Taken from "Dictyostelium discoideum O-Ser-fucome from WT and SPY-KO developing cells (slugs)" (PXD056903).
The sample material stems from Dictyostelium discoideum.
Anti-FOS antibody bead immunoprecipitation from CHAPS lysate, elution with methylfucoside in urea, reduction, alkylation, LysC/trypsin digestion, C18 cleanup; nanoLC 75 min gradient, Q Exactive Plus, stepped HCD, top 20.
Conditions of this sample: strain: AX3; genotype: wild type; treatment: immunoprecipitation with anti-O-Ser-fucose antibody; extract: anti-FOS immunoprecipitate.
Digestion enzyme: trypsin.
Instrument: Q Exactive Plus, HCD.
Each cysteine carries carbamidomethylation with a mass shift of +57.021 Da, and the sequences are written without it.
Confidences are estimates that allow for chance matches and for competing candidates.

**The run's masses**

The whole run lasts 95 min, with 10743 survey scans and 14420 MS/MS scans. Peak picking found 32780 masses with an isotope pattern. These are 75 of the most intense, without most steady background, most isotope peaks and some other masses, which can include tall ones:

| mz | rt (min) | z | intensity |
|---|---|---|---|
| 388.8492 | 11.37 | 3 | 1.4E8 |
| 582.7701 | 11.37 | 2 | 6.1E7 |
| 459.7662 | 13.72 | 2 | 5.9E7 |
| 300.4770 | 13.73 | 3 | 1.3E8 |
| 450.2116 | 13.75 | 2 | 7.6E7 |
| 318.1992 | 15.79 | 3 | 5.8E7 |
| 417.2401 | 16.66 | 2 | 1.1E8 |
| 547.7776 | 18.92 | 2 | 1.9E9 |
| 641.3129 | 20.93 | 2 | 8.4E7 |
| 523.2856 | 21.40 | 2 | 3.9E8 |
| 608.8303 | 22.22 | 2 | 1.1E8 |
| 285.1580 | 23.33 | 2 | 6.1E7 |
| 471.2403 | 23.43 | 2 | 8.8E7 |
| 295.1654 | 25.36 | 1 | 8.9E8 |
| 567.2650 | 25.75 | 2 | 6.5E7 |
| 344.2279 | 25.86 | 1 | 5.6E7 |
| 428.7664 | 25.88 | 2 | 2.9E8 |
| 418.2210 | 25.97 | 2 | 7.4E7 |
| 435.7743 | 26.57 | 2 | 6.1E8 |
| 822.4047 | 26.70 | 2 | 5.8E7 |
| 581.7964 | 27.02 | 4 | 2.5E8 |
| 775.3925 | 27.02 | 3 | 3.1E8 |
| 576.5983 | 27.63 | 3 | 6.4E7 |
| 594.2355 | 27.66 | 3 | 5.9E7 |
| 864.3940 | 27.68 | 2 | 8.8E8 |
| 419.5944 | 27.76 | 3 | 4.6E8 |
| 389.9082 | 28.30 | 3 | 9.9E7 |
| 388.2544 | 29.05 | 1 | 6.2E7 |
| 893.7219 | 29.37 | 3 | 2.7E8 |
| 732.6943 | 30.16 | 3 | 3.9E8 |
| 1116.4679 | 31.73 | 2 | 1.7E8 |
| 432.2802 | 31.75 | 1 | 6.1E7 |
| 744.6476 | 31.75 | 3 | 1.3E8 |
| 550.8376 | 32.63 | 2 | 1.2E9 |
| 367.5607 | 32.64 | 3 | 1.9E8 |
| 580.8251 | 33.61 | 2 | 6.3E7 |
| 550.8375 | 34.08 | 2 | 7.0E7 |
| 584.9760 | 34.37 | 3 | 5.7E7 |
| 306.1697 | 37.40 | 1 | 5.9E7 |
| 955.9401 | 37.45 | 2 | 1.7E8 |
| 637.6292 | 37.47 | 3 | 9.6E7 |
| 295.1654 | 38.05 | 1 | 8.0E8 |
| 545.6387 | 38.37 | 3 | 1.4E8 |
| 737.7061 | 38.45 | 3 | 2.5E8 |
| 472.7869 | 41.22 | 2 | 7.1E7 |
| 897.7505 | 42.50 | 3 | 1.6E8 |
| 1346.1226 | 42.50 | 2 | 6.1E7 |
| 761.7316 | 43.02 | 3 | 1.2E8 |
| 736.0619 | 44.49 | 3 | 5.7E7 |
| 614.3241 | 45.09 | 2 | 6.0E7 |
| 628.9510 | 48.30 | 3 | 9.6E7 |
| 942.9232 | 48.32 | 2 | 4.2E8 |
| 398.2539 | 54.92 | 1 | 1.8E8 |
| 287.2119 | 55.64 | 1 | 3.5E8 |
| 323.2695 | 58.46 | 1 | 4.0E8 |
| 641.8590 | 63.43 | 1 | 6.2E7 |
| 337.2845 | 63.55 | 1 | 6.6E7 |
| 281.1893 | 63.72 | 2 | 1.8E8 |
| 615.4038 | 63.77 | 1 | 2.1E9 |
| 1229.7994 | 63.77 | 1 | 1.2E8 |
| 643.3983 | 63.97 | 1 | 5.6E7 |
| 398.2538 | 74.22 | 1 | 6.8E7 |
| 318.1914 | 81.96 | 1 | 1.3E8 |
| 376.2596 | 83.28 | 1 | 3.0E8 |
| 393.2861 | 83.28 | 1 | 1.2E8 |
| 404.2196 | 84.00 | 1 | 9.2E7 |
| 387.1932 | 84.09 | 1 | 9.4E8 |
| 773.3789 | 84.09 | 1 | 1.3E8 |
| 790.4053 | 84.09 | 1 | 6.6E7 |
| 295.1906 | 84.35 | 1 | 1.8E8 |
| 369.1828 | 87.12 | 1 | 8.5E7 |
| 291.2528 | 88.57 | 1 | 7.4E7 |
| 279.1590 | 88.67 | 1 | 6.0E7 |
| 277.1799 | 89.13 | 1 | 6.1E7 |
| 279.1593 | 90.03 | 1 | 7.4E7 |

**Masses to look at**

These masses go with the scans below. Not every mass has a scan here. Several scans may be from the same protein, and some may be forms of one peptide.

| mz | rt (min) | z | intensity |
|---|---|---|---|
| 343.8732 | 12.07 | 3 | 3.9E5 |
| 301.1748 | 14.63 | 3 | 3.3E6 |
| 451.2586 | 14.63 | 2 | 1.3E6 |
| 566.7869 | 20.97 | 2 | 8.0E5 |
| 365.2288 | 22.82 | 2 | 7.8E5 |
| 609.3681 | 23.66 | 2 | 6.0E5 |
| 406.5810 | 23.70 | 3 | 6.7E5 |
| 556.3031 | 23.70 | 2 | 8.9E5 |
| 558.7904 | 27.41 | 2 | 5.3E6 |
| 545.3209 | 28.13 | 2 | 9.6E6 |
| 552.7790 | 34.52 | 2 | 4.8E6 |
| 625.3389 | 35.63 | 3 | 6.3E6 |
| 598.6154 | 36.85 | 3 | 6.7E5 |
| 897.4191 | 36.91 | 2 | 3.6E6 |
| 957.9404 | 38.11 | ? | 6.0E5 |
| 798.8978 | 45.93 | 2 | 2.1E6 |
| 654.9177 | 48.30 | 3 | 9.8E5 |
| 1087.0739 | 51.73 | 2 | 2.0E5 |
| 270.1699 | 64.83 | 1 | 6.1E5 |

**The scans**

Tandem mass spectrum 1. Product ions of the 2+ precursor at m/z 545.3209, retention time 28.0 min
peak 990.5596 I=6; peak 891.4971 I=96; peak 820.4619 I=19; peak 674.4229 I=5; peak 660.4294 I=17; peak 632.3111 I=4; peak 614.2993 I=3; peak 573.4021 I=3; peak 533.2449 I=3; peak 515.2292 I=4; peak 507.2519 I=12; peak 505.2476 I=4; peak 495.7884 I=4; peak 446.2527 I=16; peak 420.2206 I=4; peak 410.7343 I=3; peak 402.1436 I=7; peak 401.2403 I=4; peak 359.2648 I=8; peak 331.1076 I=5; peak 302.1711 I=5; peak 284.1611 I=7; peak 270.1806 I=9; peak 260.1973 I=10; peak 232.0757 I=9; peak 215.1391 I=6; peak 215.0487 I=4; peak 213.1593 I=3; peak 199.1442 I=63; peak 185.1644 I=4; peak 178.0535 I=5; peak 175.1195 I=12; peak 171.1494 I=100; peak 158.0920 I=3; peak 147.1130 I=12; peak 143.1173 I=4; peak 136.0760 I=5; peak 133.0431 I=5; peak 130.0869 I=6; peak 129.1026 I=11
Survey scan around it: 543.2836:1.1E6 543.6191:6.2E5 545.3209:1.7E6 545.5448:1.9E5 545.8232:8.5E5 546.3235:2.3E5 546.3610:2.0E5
Leading candidate: VVACSTLVIK (confidence 99%)
Peak identities: 171.1494 -> a2, 891.4971 -> y8, 199.1442 -> b2, 820.4619 -> y7, 660.4294 -> y6, 446.2527 -> y8++, 147.1130 -> y1, 129.1026 -> y1-H2O, 260.1973 -> y2, 232.0757 -> AC internal, 270.1806 -> b3, 359.2648 -> y3, 284.1611 -> STL-H2O internal, 130.0869 -> y1-NH3, 990.5596 -> y9, 215.1391 -> TL internal, 302.1711 -> STL internal, 133.0431 -> imm C(cam), 495.7884 -> y9++, 401.2403 -> STLV internal, 185.1644 -> LV-CO internal, 573.4021 -> y5, 213.1593 -> LV internal, 410.7343 -> y7++

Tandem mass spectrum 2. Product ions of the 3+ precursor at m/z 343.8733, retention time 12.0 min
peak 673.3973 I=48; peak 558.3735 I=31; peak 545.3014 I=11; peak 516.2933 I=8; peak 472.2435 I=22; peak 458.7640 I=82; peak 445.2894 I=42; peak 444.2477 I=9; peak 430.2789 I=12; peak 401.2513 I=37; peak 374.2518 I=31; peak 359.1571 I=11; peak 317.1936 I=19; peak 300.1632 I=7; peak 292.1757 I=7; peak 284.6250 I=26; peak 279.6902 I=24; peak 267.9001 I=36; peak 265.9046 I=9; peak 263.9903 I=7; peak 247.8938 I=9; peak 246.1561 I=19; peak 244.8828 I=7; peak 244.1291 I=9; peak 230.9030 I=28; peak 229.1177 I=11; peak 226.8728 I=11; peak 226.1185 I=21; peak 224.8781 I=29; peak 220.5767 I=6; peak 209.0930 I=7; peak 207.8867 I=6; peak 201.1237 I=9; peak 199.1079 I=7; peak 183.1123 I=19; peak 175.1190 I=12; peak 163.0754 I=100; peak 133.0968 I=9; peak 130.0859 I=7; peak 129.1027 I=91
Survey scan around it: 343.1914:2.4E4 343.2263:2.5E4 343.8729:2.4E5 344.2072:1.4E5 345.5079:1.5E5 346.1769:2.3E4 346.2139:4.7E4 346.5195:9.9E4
Leading candidate: LDKDLAARK (confidence 99%)
Peak identities: 129.1027 -> y1-H2O, 458.7640 -> y8++, 673.3973 -> y6, 445.2894 -> y4, 401.2513 -> y7++, 558.3735 -> y5, 374.2518 -> y3, 279.6902 -> y5++, 472.2435 -> b4, 229.1177 -> b2, 359.1571 -> DKD internal, 201.1237 -> a2, 444.2477 -> a4, 130.0859 -> y1-NH3

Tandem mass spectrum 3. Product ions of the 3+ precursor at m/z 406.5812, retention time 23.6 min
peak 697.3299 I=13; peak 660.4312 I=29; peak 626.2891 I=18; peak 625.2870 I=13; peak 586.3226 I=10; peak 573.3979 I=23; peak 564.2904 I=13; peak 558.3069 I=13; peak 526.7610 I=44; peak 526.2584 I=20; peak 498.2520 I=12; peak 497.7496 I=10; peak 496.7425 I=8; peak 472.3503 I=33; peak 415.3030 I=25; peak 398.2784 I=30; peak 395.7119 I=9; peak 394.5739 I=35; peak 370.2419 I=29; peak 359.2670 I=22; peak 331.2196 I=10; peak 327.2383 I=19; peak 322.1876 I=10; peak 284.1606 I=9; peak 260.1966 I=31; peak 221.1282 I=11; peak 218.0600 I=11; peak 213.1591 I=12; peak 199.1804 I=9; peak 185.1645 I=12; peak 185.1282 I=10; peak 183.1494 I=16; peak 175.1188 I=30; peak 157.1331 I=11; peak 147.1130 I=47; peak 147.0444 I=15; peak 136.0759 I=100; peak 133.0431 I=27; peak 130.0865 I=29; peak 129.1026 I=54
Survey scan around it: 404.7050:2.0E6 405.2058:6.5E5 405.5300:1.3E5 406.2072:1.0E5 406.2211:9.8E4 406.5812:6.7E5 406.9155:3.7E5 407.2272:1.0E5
Compared with scan 1, the neutral mass is about 128.09 Da heavier. Recurring here: that scan's y1, y2, y3, y5 and y6. Moved by the same mass: scan 1's b2 to 327.2383 (b3 here), b3 to 398.2784 (b4 here).
Leading candidate: KVVACSTLVIK (confidence 99%)
Peak identities: 129.1026 -> y1-H2O, 147.1130 -> y1, 472.3503 -> y4, 260.1966 -> y2, 398.2784 -> b4, 660.4312 -> y6, 130.0865 -> y1-NH3, 133.0431 -> imm C(cam), 573.3979 -> y5, 359.2670 -> y3, 327.2383 -> b3, 558.3069 -> b5

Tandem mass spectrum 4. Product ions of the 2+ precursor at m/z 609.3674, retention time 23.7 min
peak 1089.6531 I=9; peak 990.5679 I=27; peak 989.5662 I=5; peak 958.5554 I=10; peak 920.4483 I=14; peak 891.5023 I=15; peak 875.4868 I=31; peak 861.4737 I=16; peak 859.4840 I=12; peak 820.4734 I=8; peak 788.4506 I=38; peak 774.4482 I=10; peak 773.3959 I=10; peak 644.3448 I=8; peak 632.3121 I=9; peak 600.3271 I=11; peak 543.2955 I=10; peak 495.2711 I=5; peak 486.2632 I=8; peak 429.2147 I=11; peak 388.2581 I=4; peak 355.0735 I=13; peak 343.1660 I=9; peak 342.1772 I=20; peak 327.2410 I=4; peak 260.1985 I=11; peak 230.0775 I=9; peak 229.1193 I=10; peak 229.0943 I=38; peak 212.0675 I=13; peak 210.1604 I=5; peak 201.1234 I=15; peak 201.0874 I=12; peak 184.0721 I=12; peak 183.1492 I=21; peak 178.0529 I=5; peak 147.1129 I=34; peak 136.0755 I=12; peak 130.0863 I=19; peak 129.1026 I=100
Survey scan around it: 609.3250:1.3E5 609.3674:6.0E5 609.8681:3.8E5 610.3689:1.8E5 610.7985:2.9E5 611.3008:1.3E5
The same neutral mass as scan 3, at another charge and at about the same time. The peaks in common include scan 3's b3, y1 and y2.
Leading candidate: KVVACSTLVIK (confidence 99%)
Peak identities: 129.1026 -> y1-H2O, 147.1129 -> y1, 990.5679 -> y9, 130.0863 -> y1-NH3, 891.5023 -> y8, 859.4840 -> b8, 260.1985 -> y2, 958.5554 -> b9, 1089.6531 -> y10, 820.4734 -> y7, 210.1604 -> b2-H2O, 327.2410 -> b3
Probable co-eluting peptide: NNLSPTQTTLK (2+, m/z 608.83): 229.0943 -> b2, 342.1772 -> b3, 429.2147 -> b4, 788.4506 -> y7, 875.4868 -> y8

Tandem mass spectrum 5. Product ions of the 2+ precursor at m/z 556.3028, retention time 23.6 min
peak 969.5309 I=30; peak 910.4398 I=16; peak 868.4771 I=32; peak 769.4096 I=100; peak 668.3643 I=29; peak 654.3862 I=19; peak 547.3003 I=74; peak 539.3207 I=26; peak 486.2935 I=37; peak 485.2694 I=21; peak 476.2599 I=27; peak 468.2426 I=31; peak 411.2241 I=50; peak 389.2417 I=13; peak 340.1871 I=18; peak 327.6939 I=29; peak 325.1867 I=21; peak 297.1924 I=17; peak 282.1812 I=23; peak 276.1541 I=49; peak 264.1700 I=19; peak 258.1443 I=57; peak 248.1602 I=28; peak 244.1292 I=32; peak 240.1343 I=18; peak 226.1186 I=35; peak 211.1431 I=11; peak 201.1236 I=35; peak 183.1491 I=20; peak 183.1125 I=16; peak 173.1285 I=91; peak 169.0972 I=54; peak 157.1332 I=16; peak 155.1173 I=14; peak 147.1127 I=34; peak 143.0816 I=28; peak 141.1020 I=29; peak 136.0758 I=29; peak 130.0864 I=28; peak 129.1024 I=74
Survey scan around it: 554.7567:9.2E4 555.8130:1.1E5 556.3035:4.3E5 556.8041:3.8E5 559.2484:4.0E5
Leading candidate: AATVTSIGYTK (confidence 99%)
Peak identities: 769.4096 -> y7, 173.1285 -> TV-CO internal, 547.3003 -> p-H2O++, 129.1024 -> y1-H2O, 258.1443 -> SIG internal, 411.2241 -> y3, 226.1186 -> b3-H2O, 201.1236 -> TV internal, 147.1127 -> y1, 868.4771 -> y8, 244.1292 -> b3, 468.2426 -> y4, 969.5309 -> y9, 136.0758 -> imm Y, 668.3643 -> y6, 248.1602 -> y2, 130.0864 -> y1-NH3, 143.0816 -> b2, 476.2599 -> y9-H2O++, 325.1867 -> b4-H2O, 485.2694 -> y9++, 240.1343 -> SIG-H2O internal, 183.1125 -> TV-H2O internal

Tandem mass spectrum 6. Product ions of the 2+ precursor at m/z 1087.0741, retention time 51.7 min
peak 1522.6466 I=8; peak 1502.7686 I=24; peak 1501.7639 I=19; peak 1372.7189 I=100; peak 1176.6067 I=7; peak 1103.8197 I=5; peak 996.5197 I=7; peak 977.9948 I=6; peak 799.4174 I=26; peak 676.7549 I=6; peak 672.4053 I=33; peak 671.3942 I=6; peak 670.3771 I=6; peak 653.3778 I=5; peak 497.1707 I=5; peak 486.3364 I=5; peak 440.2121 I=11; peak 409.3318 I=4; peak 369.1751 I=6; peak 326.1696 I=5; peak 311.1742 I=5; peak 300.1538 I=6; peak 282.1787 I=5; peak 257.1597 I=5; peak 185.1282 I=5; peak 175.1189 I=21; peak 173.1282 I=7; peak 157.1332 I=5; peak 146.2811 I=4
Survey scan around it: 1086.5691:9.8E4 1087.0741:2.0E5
Leading candidate: VSLADALEPVNFQDGEVIVR picked at isotope +2 (confidence 90%)
Peak identities: 1372.7189 -> y12, 672.4053 -> y6, 799.4174 -> b8, 1502.7686 -> y13 13C, 175.1189 -> y1, 1501.7639 -> y13, 440.2121 -> EPVN internal, 1176.6067 -> y10, 300.1538 -> LAD internal, 670.3771 -> b7, 185.1282 -> LA internal, 282.1787 -> b3-H2O, 486.3364 -> y4, 257.1597 -> y2-NH3, 157.1332 -> LA-CO internal, 326.1696 -> EPV internal

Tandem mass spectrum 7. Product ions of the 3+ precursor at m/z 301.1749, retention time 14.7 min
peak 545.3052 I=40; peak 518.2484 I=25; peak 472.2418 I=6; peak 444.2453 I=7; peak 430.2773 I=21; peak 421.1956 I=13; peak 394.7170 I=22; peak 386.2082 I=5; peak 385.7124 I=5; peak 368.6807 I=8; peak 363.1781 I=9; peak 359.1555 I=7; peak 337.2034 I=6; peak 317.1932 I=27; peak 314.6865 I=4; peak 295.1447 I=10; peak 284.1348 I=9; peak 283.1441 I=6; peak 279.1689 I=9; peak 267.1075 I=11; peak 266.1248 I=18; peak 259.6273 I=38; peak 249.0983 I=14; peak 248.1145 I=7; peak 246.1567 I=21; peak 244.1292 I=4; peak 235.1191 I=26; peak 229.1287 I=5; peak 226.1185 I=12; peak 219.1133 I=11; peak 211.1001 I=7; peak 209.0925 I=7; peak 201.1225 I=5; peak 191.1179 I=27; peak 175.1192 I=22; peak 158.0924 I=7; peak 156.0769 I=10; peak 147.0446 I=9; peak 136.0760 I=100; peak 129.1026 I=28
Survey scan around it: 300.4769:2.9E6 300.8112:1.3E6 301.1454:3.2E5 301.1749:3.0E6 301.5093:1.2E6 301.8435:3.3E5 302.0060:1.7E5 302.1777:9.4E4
Compared with scan 2, this peptide measures about 128.10 Da lighter. The peaks in common include that scan's b4. Shifted by that mass, divided by the ion's charge: that scan's y3 to 246.1567 (y2 here), y4 to 317.1932 (y3 here), y5 to 430.2773 (y4 here), y6 to 545.3052 (y5 here), y7++ to 337.2034 (y6++ here).
Leading candidate: LDKDLAAR (confidence 99%)
Peak identities: 545.3052 -> y5, 317.1932 -> y3, 394.7170 -> y7++, 175.1192 -> y1, 430.2773 -> y4, 246.1567 -> y2, 158.0924 -> y1-NH3, 444.2453 -> a4, 359.1555 -> DKD internal, 337.2034 -> y6++, 472.2418 -> b4, 229.1287 -> y2-NH3, 385.7124 -> y7-H2O++, 386.2082 -> y7-NH3++, 201.1225 -> a2

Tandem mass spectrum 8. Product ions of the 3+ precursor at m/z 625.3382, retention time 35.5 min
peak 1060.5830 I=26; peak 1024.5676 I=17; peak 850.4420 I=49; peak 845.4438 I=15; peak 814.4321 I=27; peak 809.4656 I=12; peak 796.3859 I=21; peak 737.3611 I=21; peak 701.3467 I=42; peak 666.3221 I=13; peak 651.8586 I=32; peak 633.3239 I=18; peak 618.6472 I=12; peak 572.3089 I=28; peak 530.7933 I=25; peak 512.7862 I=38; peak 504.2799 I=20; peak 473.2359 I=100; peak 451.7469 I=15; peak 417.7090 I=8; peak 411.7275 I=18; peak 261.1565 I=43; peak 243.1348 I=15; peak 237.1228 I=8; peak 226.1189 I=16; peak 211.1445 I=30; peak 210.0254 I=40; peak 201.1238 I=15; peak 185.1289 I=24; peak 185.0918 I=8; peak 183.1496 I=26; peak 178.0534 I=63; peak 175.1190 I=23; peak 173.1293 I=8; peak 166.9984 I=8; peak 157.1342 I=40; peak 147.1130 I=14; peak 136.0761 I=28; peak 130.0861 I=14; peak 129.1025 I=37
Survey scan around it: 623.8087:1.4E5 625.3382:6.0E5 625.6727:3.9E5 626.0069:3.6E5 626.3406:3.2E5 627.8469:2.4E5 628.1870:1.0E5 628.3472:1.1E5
Leading candidate: ALATEHNIPLIEVPDNK (confidence 99%)
Peak identities: 473.2359 -> y4, 850.4420 -> b8, 261.1565 -> y2, 701.3467 -> y6, 157.1342 -> a2, 512.7862 -> y9++, 129.1025 -> y1-H2O, 651.8586 -> b12++, 211.1445 -> IP internal, 572.3089 -> y5, 814.4321 -> y7, 183.1496 -> IP-CO internal, 1060.5830 -> b10, 530.7933 -> b10++, 185.1289 -> b2, 737.3611 -> b7, 504.2799 -> y9-NH3++, 1024.5676 -> y9, 243.1348 -> IE internal, 845.4438 -> y15++, 147.1130 -> y1, 130.0861 -> y1-NH3, 237.1228 -> y4++

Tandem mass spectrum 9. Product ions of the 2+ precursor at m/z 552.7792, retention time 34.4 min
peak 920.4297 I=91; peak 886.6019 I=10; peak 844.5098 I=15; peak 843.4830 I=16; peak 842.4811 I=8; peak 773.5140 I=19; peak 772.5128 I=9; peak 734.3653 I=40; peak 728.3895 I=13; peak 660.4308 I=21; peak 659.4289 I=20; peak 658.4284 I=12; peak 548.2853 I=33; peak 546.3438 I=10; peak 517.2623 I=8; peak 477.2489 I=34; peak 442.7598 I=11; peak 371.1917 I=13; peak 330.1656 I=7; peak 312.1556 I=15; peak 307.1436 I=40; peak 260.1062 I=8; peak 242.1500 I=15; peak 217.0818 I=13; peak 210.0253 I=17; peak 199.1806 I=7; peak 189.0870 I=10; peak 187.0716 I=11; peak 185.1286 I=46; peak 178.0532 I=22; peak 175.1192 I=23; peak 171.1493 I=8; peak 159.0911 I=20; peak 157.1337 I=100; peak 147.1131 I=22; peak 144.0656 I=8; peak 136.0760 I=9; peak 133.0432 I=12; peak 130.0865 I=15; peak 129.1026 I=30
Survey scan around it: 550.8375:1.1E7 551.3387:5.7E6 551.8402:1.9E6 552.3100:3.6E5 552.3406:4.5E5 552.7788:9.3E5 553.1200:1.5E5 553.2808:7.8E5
Leading candidate: ALGEWAGLCK (confidence 99%)
Peak identities: 157.1337 -> a2, 920.4297 -> y8, 185.1286 -> b2, 734.3653 -> y6, 307.1436 -> y2, 477.2489 -> y4, 548.2853 -> y5, 129.1026 -> y1-H2O, 147.1131 -> y1, 159.0911 -> imm W, 242.1500 -> b3, 130.0865 -> y1-NH3, 371.1917 -> b4, 133.0432 -> imm C(cam), 187.0716 -> GE internal, 517.2623 -> y9++

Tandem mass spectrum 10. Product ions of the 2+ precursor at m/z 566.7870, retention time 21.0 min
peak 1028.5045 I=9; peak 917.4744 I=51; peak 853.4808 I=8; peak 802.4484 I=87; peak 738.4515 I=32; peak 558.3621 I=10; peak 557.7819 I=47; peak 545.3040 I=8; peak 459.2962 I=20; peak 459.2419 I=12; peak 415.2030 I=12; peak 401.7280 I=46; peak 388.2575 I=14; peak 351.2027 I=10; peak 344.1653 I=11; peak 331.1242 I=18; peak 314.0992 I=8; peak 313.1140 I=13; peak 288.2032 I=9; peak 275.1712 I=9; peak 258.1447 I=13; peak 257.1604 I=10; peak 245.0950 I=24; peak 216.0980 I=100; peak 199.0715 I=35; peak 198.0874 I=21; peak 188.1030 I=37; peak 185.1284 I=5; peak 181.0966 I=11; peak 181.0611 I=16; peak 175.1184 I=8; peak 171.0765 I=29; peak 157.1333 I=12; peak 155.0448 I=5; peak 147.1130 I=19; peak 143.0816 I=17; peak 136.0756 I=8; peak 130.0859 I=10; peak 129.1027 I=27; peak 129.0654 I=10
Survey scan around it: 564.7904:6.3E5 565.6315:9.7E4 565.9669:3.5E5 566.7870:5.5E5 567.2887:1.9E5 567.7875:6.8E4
Leading candidate: NTDPM(+15.99)VALQK (confidence 98%)
Peak identities: 216.0980 -> b2, 802.4484 -> y7, 917.4744 -> y8, 557.7819 -> p-H2O++, 401.7280 -> y7++, 188.1030 -> a2, 199.0715 -> b2-NH3, 738.4515 -> y7-CH4SO, 129.1027 -> y1-H2O, 245.0950 -> PM(+15.99) internal, 198.0874 -> b2-H2O, 459.2962 -> y4, 147.1130 -> y1, 331.1242 -> b3, 388.2575 -> y3, 313.1140 -> b3-H2O, 258.1447 -> y2-NH3, 459.2419 -> y8++, 415.2030 -> PM(+15.99)VA internal, 157.1333 -> AL-CO internal, 344.1653 -> PM(+15.99)V internal, 558.3621 -> y5, 130.0859 -> y1-NH3, 257.1604 -> y2-H2O, 275.1712 -> y2, 853.4808 -> y8-CH4SO, 314.0992 -> b3-NH3, 185.1284 -> AL internal

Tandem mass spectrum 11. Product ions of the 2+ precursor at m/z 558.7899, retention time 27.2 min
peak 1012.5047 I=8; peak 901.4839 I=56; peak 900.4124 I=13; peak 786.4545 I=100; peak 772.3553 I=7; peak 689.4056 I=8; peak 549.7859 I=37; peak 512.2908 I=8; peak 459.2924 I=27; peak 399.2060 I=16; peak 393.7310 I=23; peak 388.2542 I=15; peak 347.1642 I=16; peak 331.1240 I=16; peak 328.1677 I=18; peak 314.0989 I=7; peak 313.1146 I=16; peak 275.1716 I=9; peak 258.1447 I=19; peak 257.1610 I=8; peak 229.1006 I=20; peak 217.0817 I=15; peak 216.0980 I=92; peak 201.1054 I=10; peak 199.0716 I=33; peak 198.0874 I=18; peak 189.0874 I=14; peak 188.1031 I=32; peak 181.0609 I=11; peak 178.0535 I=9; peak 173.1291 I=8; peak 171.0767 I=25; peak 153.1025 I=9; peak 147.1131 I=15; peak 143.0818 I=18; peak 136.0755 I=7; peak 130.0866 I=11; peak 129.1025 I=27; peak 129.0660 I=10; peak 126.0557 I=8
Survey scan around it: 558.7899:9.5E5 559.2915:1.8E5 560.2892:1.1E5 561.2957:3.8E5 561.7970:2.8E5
Compared with scan 10, the neutral mass is about 15.99 Da lighter. Recurring here: scan 10's b2, b3, y1, y2, y3 and y4. Moved by the same mass, divided by the ion's charge: scan 10's y7 to 786.4545, y7++ to 393.7310, y8 to 901.4839.
Leading candidate: NTDPMVALQK (confidence 99%)
Peak identities: 786.4545 -> y7, 216.0980 -> b2, 901.4839 -> y8, 549.7859 -> p-H2O++, 199.0716 -> b2-NH3, 188.1031 -> a2, 129.1025 -> y1-H2O, 459.2924 -> y4, 393.7310 -> y7++, 229.1006 -> PM internal, 258.1447 -> y2-NH3, 328.1677 -> PMV internal, 198.0874 -> b2-H2O, 399.2060 -> PMVA internal, 331.1240 -> b3, 313.1146 -> b3-H2O, 217.0817 -> TD internal, 388.2542 -> y3, 147.1131 -> y1, 189.0874 -> TD-CO internal, 130.0866 -> y1-NH3, 201.1054 -> PM-CO internal, 275.1716 -> y2, 257.1610 -> y2-H2O, 689.4056 -> y6, 512.2908 -> PMVAL internal, 314.0989 -> b3-NH3

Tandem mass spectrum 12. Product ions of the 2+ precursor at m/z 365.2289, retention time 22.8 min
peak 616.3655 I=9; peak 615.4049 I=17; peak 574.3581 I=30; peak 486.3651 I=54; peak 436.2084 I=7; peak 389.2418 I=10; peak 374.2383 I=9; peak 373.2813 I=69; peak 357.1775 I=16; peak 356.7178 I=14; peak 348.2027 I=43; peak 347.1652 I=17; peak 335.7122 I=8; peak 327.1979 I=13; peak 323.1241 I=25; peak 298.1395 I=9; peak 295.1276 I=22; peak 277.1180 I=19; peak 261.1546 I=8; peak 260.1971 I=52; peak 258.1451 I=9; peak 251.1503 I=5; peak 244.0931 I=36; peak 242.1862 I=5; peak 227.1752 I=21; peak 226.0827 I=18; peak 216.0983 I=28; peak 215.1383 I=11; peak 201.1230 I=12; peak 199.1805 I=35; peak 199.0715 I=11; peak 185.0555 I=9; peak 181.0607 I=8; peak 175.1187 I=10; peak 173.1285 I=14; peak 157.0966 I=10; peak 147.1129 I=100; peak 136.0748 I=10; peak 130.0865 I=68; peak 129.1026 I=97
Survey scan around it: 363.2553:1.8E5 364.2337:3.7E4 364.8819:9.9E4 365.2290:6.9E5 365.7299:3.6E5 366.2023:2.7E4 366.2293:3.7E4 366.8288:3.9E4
Leading candidate: AGDIIIK (confidence 98%)
Peak identities: 147.1129 -> y1, 129.1026 -> y1-H2O, 373.2813 -> y3, 130.0865 -> y1-NH3, 486.3651 -> y4, 260.1971 -> y2, 244.0931 -> b3, 199.1805 -> II-CO internal, 216.0983 -> a3, 227.1752 -> II internal, 226.0827 -> b3-H2O, 357.1775 -> b4, 356.7178 -> p-NH3++, 242.1862 -> y2-H2O

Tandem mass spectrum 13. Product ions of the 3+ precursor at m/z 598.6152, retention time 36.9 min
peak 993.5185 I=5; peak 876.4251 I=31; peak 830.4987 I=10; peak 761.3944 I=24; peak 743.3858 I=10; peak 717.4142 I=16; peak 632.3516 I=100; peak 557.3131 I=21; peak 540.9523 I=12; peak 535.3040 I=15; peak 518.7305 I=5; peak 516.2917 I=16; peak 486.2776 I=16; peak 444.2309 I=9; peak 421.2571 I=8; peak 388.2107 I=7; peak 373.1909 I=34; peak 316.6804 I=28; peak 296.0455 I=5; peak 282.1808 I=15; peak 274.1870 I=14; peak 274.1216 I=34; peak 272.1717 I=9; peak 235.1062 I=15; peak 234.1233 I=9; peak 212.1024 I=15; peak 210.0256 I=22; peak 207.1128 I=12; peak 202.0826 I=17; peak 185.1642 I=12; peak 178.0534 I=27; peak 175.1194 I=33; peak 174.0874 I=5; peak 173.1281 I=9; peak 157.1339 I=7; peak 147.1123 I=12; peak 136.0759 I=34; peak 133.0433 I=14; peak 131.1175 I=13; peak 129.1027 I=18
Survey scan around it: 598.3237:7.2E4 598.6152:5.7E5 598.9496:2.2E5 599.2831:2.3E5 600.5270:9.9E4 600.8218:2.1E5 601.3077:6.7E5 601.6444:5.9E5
Leading candidate: LCVLASNCDEPNFVR (confidence 99%)
Peak identities: 632.3516 -> y5, 274.1216 -> b2, 373.1909 -> b3, 175.1194 -> y1, 876.4251 -> y7, 316.6804 -> y5++, 761.3944 -> y6, 557.3131 -> b5, 202.0826 -> SN internal, 486.2776 -> b4, 535.3040 -> y4, 212.1024 -> PN internal, 133.0433 -> imm C(cam), 274.1870 -> y2, 743.3858 -> y6-H2O, 444.2309 -> CVLA internal, 421.2571 -> y3, 518.7305 -> y8++, 174.0874 -> SN-CO internal

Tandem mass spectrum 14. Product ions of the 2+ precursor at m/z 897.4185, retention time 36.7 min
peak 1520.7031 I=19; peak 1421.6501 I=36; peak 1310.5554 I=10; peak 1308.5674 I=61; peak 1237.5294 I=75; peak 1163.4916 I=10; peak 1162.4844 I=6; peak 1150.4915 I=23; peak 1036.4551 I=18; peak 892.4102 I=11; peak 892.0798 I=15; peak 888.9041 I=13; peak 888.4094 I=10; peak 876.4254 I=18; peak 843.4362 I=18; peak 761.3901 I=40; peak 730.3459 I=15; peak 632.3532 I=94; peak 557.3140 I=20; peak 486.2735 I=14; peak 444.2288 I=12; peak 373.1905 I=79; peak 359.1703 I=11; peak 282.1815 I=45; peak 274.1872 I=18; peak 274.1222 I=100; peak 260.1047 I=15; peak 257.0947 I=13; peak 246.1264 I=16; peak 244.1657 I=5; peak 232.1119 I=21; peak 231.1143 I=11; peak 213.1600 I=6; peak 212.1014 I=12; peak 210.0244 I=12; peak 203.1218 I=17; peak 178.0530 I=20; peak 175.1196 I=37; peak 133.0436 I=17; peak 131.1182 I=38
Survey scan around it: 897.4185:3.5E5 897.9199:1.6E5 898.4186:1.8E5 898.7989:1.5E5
The same neutral mass as scan 13, at another charge and at about the same time. Shared peaks include scan 13's b3, b4, b5, y1, y2, y5, y6 and y7.
Leading candidate: LCVLASNCDEPNFVR (confidence 99%)
Peak identities: 274.1222 -> b2, 632.3532 -> y5, 373.1905 -> b3, 1237.5294 -> y10, 1308.5674 -> y11, 761.3901 -> y6, 175.1196 -> y1, 1421.6501 -> y12, 1150.4915 -> y9, 232.1119 -> CV-CO internal, 557.3140 -> b5, 1520.7031 -> y13, 274.1872 -> y2, 1036.4551 -> y8, 876.4254 -> y7, 133.0436 -> imm C(cam), 246.1264 -> a2, 260.1047 -> CV internal, 486.2735 -> b4, 888.9041 -> p-NH3++, 212.1014 -> PN internal, 444.2288 -> CVLA internal, 359.1703 -> PNF internal, 888.4094 -> p-H2O++, 1162.4844 -> b10, 213.1600 -> VL internal

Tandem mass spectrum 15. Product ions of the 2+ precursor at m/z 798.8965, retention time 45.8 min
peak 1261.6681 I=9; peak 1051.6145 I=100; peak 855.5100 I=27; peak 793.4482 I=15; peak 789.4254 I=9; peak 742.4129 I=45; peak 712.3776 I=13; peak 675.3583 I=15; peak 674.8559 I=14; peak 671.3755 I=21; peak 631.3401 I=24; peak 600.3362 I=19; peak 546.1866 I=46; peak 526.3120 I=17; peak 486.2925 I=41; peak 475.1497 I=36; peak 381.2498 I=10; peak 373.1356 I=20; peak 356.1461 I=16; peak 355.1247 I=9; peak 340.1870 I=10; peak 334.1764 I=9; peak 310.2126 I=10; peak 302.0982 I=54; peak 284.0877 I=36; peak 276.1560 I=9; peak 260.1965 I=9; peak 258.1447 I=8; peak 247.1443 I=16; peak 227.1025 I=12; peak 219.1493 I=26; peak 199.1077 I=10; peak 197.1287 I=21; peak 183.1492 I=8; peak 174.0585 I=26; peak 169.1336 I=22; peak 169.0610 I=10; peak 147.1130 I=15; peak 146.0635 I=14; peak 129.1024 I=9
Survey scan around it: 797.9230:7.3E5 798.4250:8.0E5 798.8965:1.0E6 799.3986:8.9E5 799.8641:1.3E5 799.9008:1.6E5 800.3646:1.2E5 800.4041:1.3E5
Leading candidate: (+42.01)-MEGDAPVIAANPLEK (confidence 90%)
Peak identities: 1051.6145 -> y10, 302.0982 -> EGD internal, 546.1866 -> b5, 742.4129 -> y7, 486.2925 -> y4, 284.0877 -> EGD-H2O internal, 475.1497 -> b4, 174.0585 -> b1, 169.1336 -> PV-CO internal, 671.3755 -> y6, 197.1287 -> PV internal, 373.1356 -> EGDA internal, 600.3362 -> y5, 526.3120 -> y10++, 147.1130 -> y1, 146.0635 -> a1, 712.3776 -> y14++, 381.2498 -> APVI internal, 340.1870 -> PLE internal, 310.2126 -> PVI internal, 129.1024 -> y1-H2O, 276.1560 -> y2, 258.1447 -> y2-H2O

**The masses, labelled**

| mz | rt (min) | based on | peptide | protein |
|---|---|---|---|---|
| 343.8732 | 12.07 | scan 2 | LDKDLAARK | rps12 |
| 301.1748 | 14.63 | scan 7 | LDKDLAAR | rps12 |
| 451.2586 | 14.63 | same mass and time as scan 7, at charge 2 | LDKDLAAR | rps12 |
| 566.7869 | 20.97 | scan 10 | NTDPM(+15.99)VALQK | rps12 |
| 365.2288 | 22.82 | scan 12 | AGDIIIK | pkaR |
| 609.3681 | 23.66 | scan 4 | KVVACSTLVIK | rps12 |
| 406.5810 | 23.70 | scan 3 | KVVACSTLVIK | rps12 |
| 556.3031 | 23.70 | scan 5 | AATVTSIGYTK | pkaR |
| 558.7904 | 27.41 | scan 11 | NTDPMVALQK | rps12 |
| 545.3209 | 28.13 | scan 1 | VVACSTLVIK | rps12 |
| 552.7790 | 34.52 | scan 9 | ALGEWAGLCK | rps12 |
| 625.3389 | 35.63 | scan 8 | ALATEHNIPLIEVPDNK | rps12 |
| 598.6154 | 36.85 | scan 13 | LCVLASNCDEPNFVR | rps12 |
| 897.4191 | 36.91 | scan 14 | LCVLASNCDEPNFVR | rps12 |
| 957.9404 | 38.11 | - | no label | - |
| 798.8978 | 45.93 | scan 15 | (+42.01)-MEGDAPVIAANPLEK | rps12 |
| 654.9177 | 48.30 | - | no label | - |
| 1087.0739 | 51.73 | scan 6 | VSLADALEPVNFQDGEVIVR picked at isotope +2 | pkaR |
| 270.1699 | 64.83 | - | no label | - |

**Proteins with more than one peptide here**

- Scans 1, 2, 3, 4, 7, 8, 9, 10, 11, 13, 14 and 15: 9 peptides of Small ribosomal subunit protein eS12 (rps12, Q54PX9). These scans cover residues 1-25, 54-68 and 72-117 of its 136 residues.
- Scans 5, 6 and 12: 3 peptides of cAMP-dependent protein kinase regulatory subunit (pkaR, P05987). These scans cover residues 89-95, 199-218 and 272-282 of its 327 residues.